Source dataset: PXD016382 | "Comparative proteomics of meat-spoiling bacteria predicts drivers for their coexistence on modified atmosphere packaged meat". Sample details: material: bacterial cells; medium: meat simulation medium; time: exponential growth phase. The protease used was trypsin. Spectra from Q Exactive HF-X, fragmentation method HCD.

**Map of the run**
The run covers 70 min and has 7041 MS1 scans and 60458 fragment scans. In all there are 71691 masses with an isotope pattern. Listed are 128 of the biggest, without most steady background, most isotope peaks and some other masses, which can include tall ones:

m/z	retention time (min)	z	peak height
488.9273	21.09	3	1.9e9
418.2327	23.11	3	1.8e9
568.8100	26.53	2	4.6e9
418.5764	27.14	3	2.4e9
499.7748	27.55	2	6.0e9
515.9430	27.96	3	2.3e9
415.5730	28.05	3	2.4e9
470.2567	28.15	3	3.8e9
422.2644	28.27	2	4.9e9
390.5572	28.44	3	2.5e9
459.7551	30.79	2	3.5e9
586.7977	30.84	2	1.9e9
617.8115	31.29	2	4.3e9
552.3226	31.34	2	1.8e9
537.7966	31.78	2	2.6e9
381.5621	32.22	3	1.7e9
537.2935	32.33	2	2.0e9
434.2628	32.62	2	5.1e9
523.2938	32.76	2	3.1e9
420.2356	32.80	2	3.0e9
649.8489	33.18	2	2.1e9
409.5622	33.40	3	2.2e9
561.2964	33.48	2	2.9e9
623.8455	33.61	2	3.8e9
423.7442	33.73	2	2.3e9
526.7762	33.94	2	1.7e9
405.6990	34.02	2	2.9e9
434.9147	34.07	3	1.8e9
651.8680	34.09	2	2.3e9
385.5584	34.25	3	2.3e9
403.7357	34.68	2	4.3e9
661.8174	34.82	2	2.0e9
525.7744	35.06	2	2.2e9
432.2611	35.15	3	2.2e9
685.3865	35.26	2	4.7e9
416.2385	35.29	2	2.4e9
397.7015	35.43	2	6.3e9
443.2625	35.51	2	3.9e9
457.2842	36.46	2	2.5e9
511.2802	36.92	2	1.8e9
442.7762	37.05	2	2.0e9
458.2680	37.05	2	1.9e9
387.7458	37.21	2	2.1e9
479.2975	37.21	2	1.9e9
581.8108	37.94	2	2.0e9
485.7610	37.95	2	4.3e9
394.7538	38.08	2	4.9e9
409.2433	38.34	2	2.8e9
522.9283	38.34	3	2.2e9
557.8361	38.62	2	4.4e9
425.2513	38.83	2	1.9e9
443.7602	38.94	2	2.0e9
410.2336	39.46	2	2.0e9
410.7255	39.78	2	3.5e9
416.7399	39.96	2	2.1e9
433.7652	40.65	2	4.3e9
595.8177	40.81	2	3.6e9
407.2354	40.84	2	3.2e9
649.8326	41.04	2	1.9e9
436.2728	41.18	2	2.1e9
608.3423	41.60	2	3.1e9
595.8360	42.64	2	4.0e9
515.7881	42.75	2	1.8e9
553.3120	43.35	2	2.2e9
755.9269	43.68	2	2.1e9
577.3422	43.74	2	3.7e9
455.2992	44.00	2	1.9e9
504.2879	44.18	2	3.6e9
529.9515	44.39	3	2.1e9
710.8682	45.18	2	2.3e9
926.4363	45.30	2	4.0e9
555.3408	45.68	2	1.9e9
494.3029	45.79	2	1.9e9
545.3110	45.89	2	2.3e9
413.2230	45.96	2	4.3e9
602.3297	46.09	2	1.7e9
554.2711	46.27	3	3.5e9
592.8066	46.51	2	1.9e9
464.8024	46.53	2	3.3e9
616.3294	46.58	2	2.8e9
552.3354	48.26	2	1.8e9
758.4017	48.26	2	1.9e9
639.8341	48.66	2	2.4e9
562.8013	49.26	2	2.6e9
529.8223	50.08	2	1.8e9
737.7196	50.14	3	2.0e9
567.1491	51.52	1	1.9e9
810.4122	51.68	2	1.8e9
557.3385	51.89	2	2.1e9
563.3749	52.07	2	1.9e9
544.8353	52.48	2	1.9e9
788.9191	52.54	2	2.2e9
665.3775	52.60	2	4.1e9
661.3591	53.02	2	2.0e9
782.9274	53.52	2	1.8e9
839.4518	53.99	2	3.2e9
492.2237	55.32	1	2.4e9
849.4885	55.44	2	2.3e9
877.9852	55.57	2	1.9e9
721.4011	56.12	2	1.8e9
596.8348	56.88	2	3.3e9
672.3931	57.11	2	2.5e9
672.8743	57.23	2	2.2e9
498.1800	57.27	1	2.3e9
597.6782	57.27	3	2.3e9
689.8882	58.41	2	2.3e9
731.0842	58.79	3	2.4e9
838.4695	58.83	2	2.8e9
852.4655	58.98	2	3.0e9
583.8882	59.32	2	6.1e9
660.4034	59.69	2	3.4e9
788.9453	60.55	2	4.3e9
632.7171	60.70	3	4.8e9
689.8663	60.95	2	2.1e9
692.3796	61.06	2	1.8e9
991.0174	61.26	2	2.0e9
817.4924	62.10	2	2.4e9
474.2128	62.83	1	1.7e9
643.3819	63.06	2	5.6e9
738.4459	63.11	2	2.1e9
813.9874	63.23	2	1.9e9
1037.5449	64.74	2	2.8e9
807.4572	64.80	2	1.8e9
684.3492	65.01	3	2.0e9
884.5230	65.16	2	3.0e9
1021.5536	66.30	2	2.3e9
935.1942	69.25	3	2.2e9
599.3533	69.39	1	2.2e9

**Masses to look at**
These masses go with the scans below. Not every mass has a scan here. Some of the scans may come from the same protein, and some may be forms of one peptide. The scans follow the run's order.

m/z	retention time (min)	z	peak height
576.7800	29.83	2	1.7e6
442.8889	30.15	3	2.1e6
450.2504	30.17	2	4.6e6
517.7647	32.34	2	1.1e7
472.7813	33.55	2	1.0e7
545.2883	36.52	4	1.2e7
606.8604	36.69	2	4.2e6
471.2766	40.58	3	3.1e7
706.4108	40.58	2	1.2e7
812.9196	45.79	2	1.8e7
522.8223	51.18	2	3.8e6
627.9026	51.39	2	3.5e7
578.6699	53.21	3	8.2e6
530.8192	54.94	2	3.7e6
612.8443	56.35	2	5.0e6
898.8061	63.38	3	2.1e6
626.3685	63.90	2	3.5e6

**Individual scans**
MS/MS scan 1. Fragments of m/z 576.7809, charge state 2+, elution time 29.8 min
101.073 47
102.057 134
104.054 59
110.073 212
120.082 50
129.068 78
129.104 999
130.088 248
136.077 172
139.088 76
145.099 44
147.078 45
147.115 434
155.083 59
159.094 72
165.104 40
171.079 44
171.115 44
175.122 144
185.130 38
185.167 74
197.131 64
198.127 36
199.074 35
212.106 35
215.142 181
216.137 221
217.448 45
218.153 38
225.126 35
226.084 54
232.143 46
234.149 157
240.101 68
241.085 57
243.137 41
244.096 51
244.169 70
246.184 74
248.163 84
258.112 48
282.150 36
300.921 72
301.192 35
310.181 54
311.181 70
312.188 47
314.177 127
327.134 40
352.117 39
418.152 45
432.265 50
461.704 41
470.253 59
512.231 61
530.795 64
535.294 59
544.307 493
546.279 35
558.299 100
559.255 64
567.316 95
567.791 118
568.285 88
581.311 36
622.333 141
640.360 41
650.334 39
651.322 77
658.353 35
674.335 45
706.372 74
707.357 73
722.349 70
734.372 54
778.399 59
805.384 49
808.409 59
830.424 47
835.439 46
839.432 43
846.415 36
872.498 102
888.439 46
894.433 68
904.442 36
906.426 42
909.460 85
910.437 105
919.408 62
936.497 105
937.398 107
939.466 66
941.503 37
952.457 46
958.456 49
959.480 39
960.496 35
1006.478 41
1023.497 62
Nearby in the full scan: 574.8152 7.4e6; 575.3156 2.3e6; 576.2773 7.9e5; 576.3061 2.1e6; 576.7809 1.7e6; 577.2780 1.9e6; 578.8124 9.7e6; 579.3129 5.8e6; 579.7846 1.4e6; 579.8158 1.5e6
First choice: ENTWSEMKK
Match confidence: confident
Matched peaks: 102.057 (a1), 104.054 (immonium M), 129.104 (y1-18), 130.088 (y1-17), 147.115 (y1), 159.094 (immonium W), 226.084 (b2-18), 244.096 (b2), 327.134 (b3-18), 535.294 (y4), 622.333 (y5), 808.409 (y6), 909.460 (y7), 1006.478 (y8-17), 1023.497 (y8)

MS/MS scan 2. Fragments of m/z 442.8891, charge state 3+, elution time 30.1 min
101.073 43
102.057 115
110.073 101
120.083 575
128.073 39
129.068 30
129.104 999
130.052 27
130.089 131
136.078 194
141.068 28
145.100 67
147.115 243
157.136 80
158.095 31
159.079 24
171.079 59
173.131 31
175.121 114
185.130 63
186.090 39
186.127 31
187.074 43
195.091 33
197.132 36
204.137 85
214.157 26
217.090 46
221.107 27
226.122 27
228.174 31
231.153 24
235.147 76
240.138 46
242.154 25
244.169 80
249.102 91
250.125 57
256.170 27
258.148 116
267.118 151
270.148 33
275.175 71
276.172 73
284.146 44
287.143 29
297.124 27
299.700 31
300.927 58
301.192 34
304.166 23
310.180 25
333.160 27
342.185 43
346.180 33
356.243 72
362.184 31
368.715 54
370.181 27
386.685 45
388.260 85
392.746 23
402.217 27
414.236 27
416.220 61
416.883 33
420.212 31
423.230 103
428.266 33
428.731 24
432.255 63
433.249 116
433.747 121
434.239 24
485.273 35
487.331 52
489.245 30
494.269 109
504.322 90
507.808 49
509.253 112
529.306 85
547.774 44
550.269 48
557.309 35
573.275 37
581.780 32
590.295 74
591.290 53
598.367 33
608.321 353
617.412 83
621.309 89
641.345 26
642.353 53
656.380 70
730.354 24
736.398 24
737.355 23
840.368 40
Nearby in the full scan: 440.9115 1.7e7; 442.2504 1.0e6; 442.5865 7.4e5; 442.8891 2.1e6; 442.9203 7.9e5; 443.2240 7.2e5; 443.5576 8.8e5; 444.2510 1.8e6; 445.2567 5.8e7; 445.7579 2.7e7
First choice: FKEQGENAFEK
Match confidence: confident
Matched peaks: 101.073 (immonium Q), 102.057 (immonium E), 120.083 (immonium F), 129.104 (y1-18), 130.089 (y1-17), 147.115 (y1), 258.148 (y2-18), 276.172 (b2), 287.143 (b5-17(2+)), 333.160 (int NAF), 423.230 (y3), 494.269 (y4), 573.275 (b5-17), 581.780 (y10-17(2+)), 590.295 (b5), 591.290 (y5-17), 608.321 (y5), 737.355 (y6)

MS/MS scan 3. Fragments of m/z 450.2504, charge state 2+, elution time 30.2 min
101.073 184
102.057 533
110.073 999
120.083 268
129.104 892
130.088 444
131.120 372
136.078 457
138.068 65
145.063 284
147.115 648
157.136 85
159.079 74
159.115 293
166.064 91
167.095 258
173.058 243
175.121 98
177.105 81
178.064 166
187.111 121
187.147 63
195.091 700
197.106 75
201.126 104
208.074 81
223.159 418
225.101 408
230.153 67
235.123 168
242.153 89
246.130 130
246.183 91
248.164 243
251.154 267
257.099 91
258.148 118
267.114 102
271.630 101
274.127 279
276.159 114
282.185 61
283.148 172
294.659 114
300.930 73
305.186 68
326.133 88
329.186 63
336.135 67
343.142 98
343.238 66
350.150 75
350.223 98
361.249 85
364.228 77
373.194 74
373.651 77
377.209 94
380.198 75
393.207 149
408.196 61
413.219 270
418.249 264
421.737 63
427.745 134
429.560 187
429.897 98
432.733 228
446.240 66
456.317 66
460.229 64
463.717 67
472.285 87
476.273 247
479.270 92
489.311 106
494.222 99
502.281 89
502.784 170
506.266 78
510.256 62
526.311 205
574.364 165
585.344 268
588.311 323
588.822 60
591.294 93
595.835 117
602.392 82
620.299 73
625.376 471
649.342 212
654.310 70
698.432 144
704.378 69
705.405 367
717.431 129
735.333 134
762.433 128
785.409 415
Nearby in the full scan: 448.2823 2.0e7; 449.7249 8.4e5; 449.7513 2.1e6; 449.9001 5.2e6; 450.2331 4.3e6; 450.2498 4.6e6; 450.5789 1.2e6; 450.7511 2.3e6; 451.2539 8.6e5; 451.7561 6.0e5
First choice: GHMSLQVK
Match confidence: likely
Competing matches: LC(cam)VLHEK picked at isotope +1 - unlikely
Different peptides fit this precursor.
Matched peaks for the leading candidate: 101.073 (immonium Q), 110.073 (immonium H), 129.104 (y1-18), 130.088 (y1-17), 147.115 (y1), 167.095 (a2), 195.091 (b2), 246.183 (y2), 326.133 (b3), 329.186 (int SLQ), 413.219 (y7-17(2+)), 421.737 (y7(2+)), 460.229 (int MSLQ), 574.364 (y5), 654.310 (b6), 705.405 (y6)
Probably mixed in: HIEVM(ox)VR (2+), giving 175.121 (y1), 251.154 (b2), 380.198 (b3), 479.270 (b4), 649.342 (y5), 762.433 (y6)

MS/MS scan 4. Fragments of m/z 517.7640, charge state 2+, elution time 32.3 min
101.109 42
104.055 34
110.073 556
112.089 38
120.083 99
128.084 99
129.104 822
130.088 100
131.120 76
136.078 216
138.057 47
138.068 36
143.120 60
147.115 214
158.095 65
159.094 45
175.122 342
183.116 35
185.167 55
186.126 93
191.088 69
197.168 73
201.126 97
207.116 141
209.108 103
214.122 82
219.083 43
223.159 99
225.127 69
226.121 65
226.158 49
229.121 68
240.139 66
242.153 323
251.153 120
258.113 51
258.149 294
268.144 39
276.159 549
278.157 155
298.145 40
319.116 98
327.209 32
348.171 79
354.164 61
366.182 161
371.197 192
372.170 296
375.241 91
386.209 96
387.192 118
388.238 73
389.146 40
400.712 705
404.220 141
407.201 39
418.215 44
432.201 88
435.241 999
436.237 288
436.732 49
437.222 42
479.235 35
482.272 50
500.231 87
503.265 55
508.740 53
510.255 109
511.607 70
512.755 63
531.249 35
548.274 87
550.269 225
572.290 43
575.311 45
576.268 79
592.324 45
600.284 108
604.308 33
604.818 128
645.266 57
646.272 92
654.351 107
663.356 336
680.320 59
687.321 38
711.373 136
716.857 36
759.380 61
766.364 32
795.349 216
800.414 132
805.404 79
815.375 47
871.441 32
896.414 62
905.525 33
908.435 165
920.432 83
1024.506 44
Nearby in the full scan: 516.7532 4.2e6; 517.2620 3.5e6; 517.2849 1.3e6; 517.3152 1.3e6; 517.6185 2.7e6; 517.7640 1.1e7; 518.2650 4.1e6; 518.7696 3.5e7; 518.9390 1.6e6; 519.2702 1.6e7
First choice: YAHLDPYR
Match confidence: confident
Matched peaks: 110.073 (immonium H), 112.089 (immonium R-17), 136.078 (immonium Y), 158.095 (y1-17), 175.122 (y1), 207.116 (a2), 354.164 (b3-18), 366.182 (int HLD), 372.170 (b3), 400.712 (y6(2+)), 418.215 (y3-17), 435.241 (y3), 437.222 (int AHLD), 550.269 (y4), 572.290 (a5), 600.284 (b5), 663.356 (y5), 800.414 (y6)

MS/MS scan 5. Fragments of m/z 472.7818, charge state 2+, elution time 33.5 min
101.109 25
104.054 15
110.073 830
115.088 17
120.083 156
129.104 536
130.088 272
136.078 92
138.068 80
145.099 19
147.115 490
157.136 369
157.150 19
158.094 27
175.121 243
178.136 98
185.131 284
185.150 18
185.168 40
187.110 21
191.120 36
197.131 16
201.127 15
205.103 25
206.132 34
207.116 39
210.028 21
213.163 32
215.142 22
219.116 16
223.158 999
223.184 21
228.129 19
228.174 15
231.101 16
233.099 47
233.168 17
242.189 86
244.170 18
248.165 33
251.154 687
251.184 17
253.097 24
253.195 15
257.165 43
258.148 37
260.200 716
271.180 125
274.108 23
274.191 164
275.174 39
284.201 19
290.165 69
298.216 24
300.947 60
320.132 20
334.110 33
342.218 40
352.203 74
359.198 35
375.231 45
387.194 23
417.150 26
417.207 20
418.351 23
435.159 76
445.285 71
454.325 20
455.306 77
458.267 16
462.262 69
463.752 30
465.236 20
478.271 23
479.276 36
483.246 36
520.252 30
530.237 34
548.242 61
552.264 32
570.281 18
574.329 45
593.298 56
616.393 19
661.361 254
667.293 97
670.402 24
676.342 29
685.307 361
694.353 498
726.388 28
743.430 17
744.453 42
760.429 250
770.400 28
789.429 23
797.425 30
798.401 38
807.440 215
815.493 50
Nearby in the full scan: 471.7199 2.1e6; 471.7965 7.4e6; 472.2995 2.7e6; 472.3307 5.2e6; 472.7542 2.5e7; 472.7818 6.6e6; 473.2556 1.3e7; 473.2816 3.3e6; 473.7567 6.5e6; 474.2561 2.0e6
First choice: ALVSEGIQK
Match confidence: confident
Matched peaks: 101.109 (immonium K), 129.104 (y1-18), 130.088 (y1-17), 147.115 (y1), 157.136 (a2), 185.131 (b2), 257.165 (y2-18), 258.148 (y2-17), 274.108 (int SEG), 275.174 (y2), 284.201 (b3), 387.194 (int SEGI), 445.285 (y4), 574.329 (y5), 661.361 (y6), 760.429 (y7)

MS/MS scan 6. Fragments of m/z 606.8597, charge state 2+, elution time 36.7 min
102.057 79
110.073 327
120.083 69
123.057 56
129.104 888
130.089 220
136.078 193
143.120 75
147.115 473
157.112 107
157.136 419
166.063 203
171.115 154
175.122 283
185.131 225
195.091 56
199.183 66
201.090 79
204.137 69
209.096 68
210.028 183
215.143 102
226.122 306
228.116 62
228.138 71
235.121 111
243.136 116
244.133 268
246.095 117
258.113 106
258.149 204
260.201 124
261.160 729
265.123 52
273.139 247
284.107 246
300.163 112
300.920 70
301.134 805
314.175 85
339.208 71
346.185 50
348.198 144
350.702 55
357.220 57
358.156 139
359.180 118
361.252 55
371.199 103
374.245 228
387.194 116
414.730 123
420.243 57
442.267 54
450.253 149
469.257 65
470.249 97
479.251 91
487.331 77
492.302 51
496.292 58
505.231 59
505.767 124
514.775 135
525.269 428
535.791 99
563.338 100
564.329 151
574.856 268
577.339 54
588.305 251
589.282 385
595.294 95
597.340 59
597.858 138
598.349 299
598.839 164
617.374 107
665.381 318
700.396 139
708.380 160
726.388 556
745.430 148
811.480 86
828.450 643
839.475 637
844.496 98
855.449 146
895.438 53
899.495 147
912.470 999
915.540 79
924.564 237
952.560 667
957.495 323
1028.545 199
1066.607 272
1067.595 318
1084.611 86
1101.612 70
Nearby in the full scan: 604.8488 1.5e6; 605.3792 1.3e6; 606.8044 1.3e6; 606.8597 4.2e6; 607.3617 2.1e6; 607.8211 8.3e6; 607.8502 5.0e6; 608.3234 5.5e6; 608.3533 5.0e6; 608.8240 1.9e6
First choice: RPIETEILNK
Match confidence: confident
Matched peaks: 102.057 (immonium E), 129.104 (y1-18), 130.089 (y1-17), 147.115 (y1), 244.133 (y2-17), 261.160 (y2), 350.702 (y6-17(2+)), 357.220 (y3-17), 374.245 (y3), 414.730 (y7-18(2+)), 420.243 (b7(2+)), 487.331 (y4), 496.292 (b4), 597.340 (b5), 597.858 (precursor-18(2+)), 598.349 (precursor-17(2+)), 700.396 (y6-17), 708.380 (b6-18), 726.388 (b6), 811.480 (a7), 828.450 (y7-18), 839.475 (b7), 924.564 (a8), 952.560 (b8), 1066.607 (b9)
Probably mixed in: LGEAVQTAALNK (2+), giving 171.115 (b2), 371.199 (b4), 617.374 (y6), 745.430 (y7), 844.496 (y8), 915.540 (y9), 1101.612 (y11)

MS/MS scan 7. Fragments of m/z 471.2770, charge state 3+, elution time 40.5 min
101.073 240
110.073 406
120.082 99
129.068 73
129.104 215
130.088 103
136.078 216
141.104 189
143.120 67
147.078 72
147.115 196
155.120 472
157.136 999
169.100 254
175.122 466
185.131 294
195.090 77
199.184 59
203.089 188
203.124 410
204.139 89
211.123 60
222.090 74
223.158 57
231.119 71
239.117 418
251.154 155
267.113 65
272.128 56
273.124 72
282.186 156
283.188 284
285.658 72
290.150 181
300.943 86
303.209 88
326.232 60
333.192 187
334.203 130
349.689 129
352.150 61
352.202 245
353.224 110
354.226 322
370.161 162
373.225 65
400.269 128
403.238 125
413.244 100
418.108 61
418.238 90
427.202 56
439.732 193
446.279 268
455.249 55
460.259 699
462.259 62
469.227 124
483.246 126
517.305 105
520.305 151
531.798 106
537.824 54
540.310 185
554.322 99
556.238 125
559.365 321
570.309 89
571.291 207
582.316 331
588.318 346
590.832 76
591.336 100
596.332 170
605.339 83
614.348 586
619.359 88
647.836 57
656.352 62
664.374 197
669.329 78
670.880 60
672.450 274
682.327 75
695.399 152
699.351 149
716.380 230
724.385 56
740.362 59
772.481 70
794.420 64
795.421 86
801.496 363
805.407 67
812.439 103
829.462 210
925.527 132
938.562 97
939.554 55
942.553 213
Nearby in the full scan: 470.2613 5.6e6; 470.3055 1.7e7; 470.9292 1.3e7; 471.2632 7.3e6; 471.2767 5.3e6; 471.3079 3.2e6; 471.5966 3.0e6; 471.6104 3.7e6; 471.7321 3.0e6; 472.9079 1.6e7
First choice: ALSTTHEILIASR
Match confidence: confident
Matched peaks: 110.073 (immonium H), 157.136 (a2), 175.122 (y1), 185.131 (b2), 333.192 (y3), 427.202 (int STTH), 446.279 (y4), 520.305 (y9(2+)), 559.365 (y5), 605.339 (y11-18(2+)), 614.348 (y11(2+)), 672.450 (y6), 740.362 (b7), 801.496 (y7), 938.562 (y8)
Probably mixed in: M(ox)MFVDGVK (2+), giving 147.115 (y1), 303.209 (y3), 418.238 (y4), 517.305 (y5), 664.374 (y6), 795.421 (y7)

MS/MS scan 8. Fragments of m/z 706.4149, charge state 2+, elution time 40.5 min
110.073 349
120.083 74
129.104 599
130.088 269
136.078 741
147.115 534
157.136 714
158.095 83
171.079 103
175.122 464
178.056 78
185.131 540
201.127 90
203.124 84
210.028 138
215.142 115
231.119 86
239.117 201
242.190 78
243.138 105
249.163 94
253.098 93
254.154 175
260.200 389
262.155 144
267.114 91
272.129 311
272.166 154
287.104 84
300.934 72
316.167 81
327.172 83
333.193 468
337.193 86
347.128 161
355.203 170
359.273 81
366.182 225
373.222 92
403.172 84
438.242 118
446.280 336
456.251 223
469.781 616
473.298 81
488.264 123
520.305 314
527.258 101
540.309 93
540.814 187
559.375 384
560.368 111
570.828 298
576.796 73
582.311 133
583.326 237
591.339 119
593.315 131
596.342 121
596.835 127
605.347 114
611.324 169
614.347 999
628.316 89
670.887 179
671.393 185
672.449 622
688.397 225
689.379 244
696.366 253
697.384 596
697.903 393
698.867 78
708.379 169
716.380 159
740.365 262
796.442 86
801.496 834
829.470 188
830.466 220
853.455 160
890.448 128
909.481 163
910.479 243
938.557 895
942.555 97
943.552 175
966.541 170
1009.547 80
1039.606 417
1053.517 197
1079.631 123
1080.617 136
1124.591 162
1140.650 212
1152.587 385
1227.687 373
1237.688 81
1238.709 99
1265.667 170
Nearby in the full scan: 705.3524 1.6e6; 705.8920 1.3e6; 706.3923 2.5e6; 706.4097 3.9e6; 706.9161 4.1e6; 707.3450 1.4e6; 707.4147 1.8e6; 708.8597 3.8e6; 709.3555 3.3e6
Same neutral mass as scan 7, in a different charge state and at about the same time. The peaks in common include scan 7's y1, y3, y4, y6, y7, y8, y9(2+) and y11(2+).
First choice: ALSTTHEILIASR
Match confidence: probable
Matched peaks: 110.073 (immonium H), 157.136 (a2), 158.095 (y1-17), 175.122 (y1), 185.131 (b2), 201.127 (int LS), 215.142 (int EI-28), 239.117 (int TH), 243.138 (int EI), 254.154 (b3-18), 262.155 (y2), 267.114 (int HE), 272.166 (b3), 316.167 (y3-17), 333.193 (y3), 355.203 (b4-18), 446.280 (y4), 456.251 (b5-18), 469.781 (y8(2+)), 520.305 (y9(2+)), 570.828 (y10(2+)), 583.326 (a6), 593.315 (b6-18), 605.347 (y11-18(2+)), 611.324 (b6), 614.347 (y11(2+)), 670.887 (y12(2+)), 671.393 (y12(2+) M+1), 672.449 (y6), 697.903 (precursor-17(2+)), 740.365 (b7), 801.496 (y7), 853.455 (b8), 938.557 (y8), 966.541 (b9), 1039.606 (y9), 1079.631 (b10), 1140.650 (y10), 1227.687 (y11), 1237.688 (b12)
Probably mixed in: VMTHLIQQGLDR (2+), giving 231.119 (b2), 582.311 (b5), 716.380 (y6), 829.470 (y7), 942.555 (y8)

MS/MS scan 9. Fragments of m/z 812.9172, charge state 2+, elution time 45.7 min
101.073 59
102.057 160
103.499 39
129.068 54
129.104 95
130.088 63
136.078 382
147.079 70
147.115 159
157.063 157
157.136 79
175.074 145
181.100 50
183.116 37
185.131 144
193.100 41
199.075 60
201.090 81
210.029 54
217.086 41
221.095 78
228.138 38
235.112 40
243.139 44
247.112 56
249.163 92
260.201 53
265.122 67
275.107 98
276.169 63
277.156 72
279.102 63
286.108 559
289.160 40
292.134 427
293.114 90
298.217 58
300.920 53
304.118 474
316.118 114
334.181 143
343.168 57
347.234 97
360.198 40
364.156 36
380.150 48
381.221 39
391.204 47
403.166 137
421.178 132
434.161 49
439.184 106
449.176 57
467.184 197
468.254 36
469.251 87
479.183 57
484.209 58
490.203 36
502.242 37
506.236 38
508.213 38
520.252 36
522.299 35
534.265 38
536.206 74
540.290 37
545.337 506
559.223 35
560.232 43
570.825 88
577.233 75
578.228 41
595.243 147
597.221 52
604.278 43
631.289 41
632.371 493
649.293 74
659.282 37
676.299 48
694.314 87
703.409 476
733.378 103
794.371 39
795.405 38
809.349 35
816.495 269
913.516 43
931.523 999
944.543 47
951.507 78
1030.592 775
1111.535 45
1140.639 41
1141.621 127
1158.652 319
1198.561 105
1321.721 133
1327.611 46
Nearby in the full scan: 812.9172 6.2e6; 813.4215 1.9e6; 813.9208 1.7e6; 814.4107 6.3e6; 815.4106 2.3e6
First choice: SSEYQVDLASPTSIK
Match confidence: confident
Matched peaks: 101.073 (immonium Q), 102.057 (immonium E), 129.104 (y1-18), 130.088 (y1-17), 136.078 (immonium Y), 147.079 (a2), 147.115 (y1), 157.063 (b2-18), 175.074 (b2), 199.075 (int SE-18), 217.086 (int SE), 228.138 (int QV), 260.201 (y2), 286.108 (b3-18), 292.134 (int YQ), 304.118 (b3), 343.168 (int QVD), 347.234 (y3), 380.150 (int SEY), 391.204 (int YQV), 403.166 (int EYQ-18), 421.178 (int EYQ), 449.176 (b4-18), 467.184 (b4), 506.236 (int YQVD), 508.213 (int SEYQ), 545.337 (y5), 570.825 (y11-18(2+)), 577.233 (b5-18), 595.243 (b5), 632.371 (y6), 676.299 (b6-18), 694.314 (b6), 703.409 (y7), 809.349 (b7), 816.495 (y8), 913.516 (y9-18), 931.523 (y9), 1030.592 (y10), 1140.639 (y11-18), 1141.621 (y11-17), 1158.652 (y11), 1321.721 (y12)
Probably mixed in: ALLESC(cam)GGNYSNIVK (2+), giving 185.131 (b2), 298.217 (b3), 951.507 (y9), 1111.535 (y10), 1327.611 (y12)

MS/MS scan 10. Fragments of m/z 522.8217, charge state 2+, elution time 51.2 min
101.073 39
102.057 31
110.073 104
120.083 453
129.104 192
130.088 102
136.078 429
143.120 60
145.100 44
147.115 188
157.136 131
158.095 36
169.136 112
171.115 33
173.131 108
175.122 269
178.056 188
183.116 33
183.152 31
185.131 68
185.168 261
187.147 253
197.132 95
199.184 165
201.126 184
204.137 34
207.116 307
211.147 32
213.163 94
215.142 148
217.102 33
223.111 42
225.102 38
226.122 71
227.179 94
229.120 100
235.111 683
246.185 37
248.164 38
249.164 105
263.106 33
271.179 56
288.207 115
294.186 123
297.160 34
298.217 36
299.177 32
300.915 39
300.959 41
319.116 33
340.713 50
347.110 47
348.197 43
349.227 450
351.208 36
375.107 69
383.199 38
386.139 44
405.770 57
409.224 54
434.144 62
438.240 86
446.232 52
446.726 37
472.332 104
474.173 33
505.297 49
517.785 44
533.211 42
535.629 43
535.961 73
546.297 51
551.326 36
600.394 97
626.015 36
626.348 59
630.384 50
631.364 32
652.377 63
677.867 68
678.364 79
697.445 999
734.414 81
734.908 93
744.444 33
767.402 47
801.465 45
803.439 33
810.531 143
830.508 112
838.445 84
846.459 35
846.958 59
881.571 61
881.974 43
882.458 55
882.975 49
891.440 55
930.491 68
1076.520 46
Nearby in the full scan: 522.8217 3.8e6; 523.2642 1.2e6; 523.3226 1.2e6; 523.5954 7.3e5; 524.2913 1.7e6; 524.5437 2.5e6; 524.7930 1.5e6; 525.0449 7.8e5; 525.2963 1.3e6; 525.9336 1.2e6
First choice: YALPQAILR
Match confidence: confident
Matched peaks: 101.073 (immonium Q), 136.078 (immonium Y), 158.095 (y1-17), 175.122 (y1), 207.116 (a2), 217.102 (b2-18), 235.111 (b2), 271.179 (y2-17), 288.207 (y2), 297.160 (int PQA), 298.217 (int AIL), 340.713 (y6-17(2+)), 348.197 (b3), 349.227 (y6(2+)), 405.770 (y7(2+)), 472.332 (y4), 600.394 (y5), 697.445 (y6), 810.531 (y7), 881.571 (y8)

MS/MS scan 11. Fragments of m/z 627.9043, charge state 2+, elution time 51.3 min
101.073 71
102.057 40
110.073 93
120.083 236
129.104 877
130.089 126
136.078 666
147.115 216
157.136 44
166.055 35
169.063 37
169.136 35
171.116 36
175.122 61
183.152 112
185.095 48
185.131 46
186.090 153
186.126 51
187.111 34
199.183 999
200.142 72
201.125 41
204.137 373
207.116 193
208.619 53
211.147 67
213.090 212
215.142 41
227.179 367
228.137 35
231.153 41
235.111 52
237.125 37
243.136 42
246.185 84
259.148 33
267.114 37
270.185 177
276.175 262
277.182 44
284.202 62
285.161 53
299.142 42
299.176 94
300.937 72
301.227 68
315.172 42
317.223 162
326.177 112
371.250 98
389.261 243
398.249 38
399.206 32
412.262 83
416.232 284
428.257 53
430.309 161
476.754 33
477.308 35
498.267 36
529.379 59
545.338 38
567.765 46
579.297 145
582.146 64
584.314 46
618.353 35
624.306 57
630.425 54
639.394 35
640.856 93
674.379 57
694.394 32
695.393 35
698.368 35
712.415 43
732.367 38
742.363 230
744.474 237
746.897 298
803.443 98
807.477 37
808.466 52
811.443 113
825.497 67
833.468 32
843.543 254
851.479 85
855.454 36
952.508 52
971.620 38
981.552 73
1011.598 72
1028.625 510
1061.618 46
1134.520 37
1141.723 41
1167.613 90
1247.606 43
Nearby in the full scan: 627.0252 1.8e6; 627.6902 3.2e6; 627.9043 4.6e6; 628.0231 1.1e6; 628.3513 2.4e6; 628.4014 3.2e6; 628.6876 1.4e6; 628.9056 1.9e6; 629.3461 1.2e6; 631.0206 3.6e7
First choice: LLGQVNTVLIGK
Match confidence: confident
Matched peaks: 101.073 (immonium Q), 129.104 (y1-18), 130.089 (y1-17), 147.115 (y1), 186.126 (y2-18), 187.111 (y2-17), 199.183 (a2), 204.137 (y2), 227.179 (b2), 284.202 (b3), 285.161 (int GQV), 299.176 (int LGQ), 315.172 (int VNT), 317.223 (y3), 398.249 (int LGQV), 399.206 (int GQVN), 412.262 (b4), 428.257 (int NTVL), 430.309 (y4), 529.379 (y5), 630.425 (y6), 744.474 (y7), 808.466 (b8-17), 825.497 (b8), 843.543 (y8), 1011.598 (y10-17), 1028.625 (y10)
Probably mixed in: FKLPDIGEGIHEGEIVK (3+), giving 246.185 (y2), 276.175 (b2), 389.261 (b3), 545.338 (y5), 674.379 (y6), 811.443 (y7), 981.552 (y9), 1167.613 (y11)

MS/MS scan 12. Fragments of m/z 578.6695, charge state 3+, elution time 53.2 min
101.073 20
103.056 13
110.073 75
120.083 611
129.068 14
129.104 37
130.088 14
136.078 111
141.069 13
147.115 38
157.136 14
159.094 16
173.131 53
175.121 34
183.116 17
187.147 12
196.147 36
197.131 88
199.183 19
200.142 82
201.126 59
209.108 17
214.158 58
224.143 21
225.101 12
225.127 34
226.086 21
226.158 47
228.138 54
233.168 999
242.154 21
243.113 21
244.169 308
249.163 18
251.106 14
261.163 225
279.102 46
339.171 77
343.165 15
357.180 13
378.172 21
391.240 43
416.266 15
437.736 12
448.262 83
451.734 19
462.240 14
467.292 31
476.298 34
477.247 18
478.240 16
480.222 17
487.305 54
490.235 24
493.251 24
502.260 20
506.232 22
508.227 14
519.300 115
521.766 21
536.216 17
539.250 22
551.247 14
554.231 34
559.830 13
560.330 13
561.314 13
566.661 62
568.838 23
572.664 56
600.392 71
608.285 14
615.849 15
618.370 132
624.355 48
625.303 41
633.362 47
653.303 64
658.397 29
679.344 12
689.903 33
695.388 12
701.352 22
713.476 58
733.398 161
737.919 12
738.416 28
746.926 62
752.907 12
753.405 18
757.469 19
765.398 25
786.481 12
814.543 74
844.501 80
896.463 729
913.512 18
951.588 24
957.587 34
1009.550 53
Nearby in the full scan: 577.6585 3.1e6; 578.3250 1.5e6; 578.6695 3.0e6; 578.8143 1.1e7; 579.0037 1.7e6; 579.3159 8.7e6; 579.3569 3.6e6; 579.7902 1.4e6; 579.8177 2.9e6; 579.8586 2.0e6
First choice: QLNLENAHTIIAQLR
Match confidence: confident
Matched peaks: 101.073 (a1), 110.073 (immonium H), 175.121 (y1), 214.158 (a2), 224.143 (b2-18), 225.127 (b2-17), 242.154 (b2), 339.171 (b3-17), 416.266 (y3), 451.734 (b8-18(2+)), 467.292 (y8-18(2+)), 476.298 (y8(2+)), 487.305 (y4), 502.260 (b9-18(2+)), 559.830 (y10-18(2+)), 560.330 (y10-17(2+)), 568.838 (y10(2+)), 572.664 (precursor-18(3+)), 600.392 (y5), 624.355 (y11-18(2+)), 633.362 (y11(2+)), 689.903 (y12(2+)), 713.476 (y6), 737.919 (y13-18(2+)), 738.416 (y13-17(2+)), 746.926 (y13(2+)), 765.398 (b7-18), 951.588 (y8)
Probably mixed in: FIYDVAGFPK (2+), giving 147.115 (y1), 244.169 (y2), 261.163 (b2), 391.240 (y3), 448.262 (y4), 519.300 (y5), 618.370 (y6), 733.398 (y7), 896.463 (y8), 1009.550 (y9)

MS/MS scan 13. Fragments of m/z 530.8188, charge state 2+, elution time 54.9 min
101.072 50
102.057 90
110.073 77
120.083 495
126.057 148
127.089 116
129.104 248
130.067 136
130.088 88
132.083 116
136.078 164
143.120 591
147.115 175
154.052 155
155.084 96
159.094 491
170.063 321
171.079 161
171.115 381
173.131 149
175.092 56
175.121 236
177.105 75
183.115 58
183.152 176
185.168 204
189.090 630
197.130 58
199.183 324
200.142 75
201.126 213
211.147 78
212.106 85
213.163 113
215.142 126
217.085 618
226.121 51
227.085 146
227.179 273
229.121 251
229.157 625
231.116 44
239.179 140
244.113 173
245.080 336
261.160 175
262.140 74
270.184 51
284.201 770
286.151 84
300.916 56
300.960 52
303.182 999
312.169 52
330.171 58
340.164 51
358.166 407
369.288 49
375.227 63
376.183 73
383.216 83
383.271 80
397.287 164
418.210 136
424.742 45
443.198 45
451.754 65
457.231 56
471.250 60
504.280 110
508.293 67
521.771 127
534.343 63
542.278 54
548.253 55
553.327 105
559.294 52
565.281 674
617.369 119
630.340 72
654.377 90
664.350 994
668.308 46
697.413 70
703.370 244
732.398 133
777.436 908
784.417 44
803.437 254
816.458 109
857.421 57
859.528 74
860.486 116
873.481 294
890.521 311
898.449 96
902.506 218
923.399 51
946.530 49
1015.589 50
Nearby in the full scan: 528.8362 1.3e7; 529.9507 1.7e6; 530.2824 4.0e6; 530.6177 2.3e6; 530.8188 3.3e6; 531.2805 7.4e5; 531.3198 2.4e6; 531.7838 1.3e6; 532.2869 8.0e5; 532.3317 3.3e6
First choice: GIILVFDQR
Match confidence: confident
Matched peaks: 101.072 (immonium Q), 120.083 (immonium F), 143.120 (a2), 171.115 (b2), 175.121 (y1), 284.201 (b3), 303.182 (y2), 369.288 (a4), 397.287 (b4), 418.210 (y3), 548.253 (y4-17), 565.281 (y4), 664.350 (y5), 777.436 (y6), 890.521 (y7)

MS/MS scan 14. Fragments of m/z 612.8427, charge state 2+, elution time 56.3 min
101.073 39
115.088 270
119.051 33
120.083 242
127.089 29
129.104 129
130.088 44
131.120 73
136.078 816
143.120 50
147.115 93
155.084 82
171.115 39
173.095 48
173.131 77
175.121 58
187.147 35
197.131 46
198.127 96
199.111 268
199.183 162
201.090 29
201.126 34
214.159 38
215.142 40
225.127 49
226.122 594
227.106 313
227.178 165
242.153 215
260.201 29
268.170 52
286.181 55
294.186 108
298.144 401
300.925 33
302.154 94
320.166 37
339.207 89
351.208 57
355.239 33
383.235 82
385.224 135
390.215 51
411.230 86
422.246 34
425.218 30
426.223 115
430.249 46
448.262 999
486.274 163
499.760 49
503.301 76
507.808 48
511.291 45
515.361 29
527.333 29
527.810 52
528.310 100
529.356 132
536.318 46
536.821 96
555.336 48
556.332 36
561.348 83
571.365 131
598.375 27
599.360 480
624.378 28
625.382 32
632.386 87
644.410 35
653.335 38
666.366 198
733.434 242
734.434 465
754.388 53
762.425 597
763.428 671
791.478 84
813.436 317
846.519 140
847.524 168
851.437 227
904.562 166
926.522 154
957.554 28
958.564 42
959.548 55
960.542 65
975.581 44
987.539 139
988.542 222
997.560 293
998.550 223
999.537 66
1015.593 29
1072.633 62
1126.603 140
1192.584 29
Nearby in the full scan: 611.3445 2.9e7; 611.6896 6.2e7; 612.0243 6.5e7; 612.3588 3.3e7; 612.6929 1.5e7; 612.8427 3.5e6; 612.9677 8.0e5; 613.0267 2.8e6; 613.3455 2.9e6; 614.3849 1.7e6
First choice: ILFPTLDSYR
Match confidence: probable
Matched peaks: 120.083 (immonium F), 136.078 (immonium Y), 175.121 (y1), 199.183 (a2), 227.178 (b2), 425.218 (y3), 426.223 (y7(2+)), 499.760 (y8(2+)), 653.335 (y5), 754.388 (y6), 851.437 (y7)
Probably mixed in: RLDTIYPQITAIPGFK (3+), giving 147.115 (y1), 294.186 (y2), 351.208 (y3), 385.224 (b3), 448.262 (y4), 486.274 (b4), 561.348 (y5), 599.360 (b5), 632.386 (y6), 733.434 (y7), 762.425 (b6), 846.519 (y8), 987.539 (b8)

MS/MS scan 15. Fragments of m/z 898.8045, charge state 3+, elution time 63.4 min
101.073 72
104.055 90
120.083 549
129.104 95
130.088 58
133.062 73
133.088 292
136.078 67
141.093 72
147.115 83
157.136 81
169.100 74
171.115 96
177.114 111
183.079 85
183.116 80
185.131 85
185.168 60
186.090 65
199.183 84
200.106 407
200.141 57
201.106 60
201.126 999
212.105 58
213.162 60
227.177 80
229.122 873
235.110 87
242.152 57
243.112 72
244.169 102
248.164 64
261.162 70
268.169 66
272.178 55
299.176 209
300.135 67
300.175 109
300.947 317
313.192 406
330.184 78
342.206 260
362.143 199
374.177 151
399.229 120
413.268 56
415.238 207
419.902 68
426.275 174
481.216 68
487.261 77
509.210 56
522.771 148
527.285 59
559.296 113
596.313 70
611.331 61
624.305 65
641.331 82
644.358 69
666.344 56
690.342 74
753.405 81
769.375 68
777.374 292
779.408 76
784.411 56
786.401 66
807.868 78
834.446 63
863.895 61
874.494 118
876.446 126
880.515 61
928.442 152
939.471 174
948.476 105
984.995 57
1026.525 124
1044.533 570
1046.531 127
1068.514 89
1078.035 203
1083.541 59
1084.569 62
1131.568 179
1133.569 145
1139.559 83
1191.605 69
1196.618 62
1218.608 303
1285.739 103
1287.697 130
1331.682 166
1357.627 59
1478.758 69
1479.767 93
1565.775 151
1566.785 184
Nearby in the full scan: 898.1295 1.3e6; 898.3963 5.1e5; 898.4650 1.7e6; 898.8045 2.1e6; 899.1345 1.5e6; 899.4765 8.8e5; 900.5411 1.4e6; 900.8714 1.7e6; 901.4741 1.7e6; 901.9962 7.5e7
First choice: AQLLIWLLQTNSGDMTELNHPGGGK picked at isotope +1
Match confidence: probable
Matched peaks: 101.073 (immonium Q), 104.055 (immonium M), 129.104 (y1-18), 130.088 (y1-17), 147.115 (y1), 183.079 (b2-17), 200.106 (b2), 261.162 (y3), 313.192 (b3), 415.238 (y5), 426.275 (b4), 666.344 (y7), 779.408 (y8), 807.868 (y16(2+)), 928.442 (y18(2+)), 984.995 (y19(2+)), 1078.035 (y20(2+)), 1131.568 (b20-17(2+))

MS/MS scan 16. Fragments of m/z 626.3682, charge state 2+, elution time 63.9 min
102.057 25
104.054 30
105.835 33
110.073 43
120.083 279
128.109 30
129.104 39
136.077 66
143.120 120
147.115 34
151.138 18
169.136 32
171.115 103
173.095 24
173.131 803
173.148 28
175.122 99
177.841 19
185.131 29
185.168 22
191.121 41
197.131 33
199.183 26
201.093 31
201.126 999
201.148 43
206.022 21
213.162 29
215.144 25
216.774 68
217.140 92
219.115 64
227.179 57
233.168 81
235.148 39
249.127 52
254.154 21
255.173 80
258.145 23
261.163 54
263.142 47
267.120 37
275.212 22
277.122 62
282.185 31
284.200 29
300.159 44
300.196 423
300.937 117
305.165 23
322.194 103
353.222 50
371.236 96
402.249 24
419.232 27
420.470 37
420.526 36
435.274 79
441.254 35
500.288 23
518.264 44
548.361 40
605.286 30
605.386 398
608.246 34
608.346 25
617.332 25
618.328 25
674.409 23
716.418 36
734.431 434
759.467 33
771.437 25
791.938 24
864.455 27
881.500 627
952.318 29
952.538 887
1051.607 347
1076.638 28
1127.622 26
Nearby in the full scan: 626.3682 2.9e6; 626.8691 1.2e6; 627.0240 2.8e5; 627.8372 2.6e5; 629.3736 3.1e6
First choice: SLVAFEGLIFR
Match confidence: confident
Matched peaks: 102.057 (immonium E), 120.083 (immonium F), 143.120 (int VA-28), 171.115 (int VA), 173.131 (a2), 175.122 (y1), 185.168 (int LV-28), 191.121 (int AF-28), 199.183 (int LI-28), 201.126 (b2), 213.162 (int LV), 219.115 (int AF), 227.179 (int LI), 233.168 (int IF-28), 249.127 (int FE-28), 261.163 (int IF), 277.122 (int FE), 282.185 (b3-18), 284.200 (int LVA), 300.159 (int EGL), 300.196 (b3), 305.165 (y2-17), 322.194 (y2), 353.222 (b4-18), 371.236 (b4), 435.274 (y3), 441.254 (y7(2+)), 548.361 (y4), 605.386 (y5), 716.418 (y6-18), 734.431 (y6), 881.500 (y7), 952.538 (y8), 1051.607 (y9)

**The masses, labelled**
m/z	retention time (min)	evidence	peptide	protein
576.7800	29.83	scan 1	ENTWSEMKK	dinG
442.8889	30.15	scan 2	FKEQGENAFEK	dinG
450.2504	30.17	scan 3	GHMSLQVK (uncertain)	3-hydroxy-3-methylglutaryl coenzyme A reductase (A0A1D2LTJ4), if the peptide is right
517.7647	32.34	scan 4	YAHLDPYR	3-hydroxy-3-methylglutaryl coenzyme A reductase (A0A1D2LTJ4)
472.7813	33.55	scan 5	ALVSEGIQK	3-hydroxy-3-methylglutaryl coenzyme A reductase (A0A1D2LTJ4)
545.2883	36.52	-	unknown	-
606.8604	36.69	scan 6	RPIETEILNK	dinG
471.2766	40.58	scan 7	ALSTTHEILIASR	Short chain dehydrogenase (A0A1D2K6P8)
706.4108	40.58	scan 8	ALSTTHEILIASR	Short chain dehydrogenase (A0A1D2K6P8)
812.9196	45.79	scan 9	SSEYQVDLASPTSIK	Short chain dehydrogenase (A0A1D2K6P8)
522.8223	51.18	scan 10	YALPQAILR	dinG
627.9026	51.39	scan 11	LLGQVNTVLIGK	Short chain dehydrogenase (A0A1D2K6P8)
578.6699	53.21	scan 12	QLNLENAHTIIAQLR	3-hydroxy-3-methylglutaryl coenzyme A reductase (A0A1D2LTJ4)
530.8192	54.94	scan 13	GIILVFDQR	dinG
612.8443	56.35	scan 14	ILFPTLDSYR	dinG
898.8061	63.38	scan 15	AQLLIWLLQTNSGDMTELNHPGGGK picked at isotope +1	dinG
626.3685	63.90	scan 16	SLVAFEGLIFR	dinG

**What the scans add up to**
- Scans 1, 2, 6, 10, 13, 14, 15 and 16: 8 peptides of 3'-5' exonuclease DinG (dinG, A0A1D2LZY0). These scans cover residues 126-135, 214-234, 375-399, 497-505, 844-863 and 879-887 of its 930 residues.
- Scans 4, 5 and 12: 3 peptides of 3-hydroxy-3-methylglutaryl coenzyme A reductase (CNY62_01725, A0A1D2LTJ4). These scans cover residues 249-256, 366-374 and 407-421 of its 423 residues. Scan 3 may belong here too.
- Scans 7, 8, 9 and 11: 3 peptides of Short chain dehydrogenase (CNY62_01520, A0A1D2K6P8). These scans cover residues 20-47 and 87-98 of its 200 residues.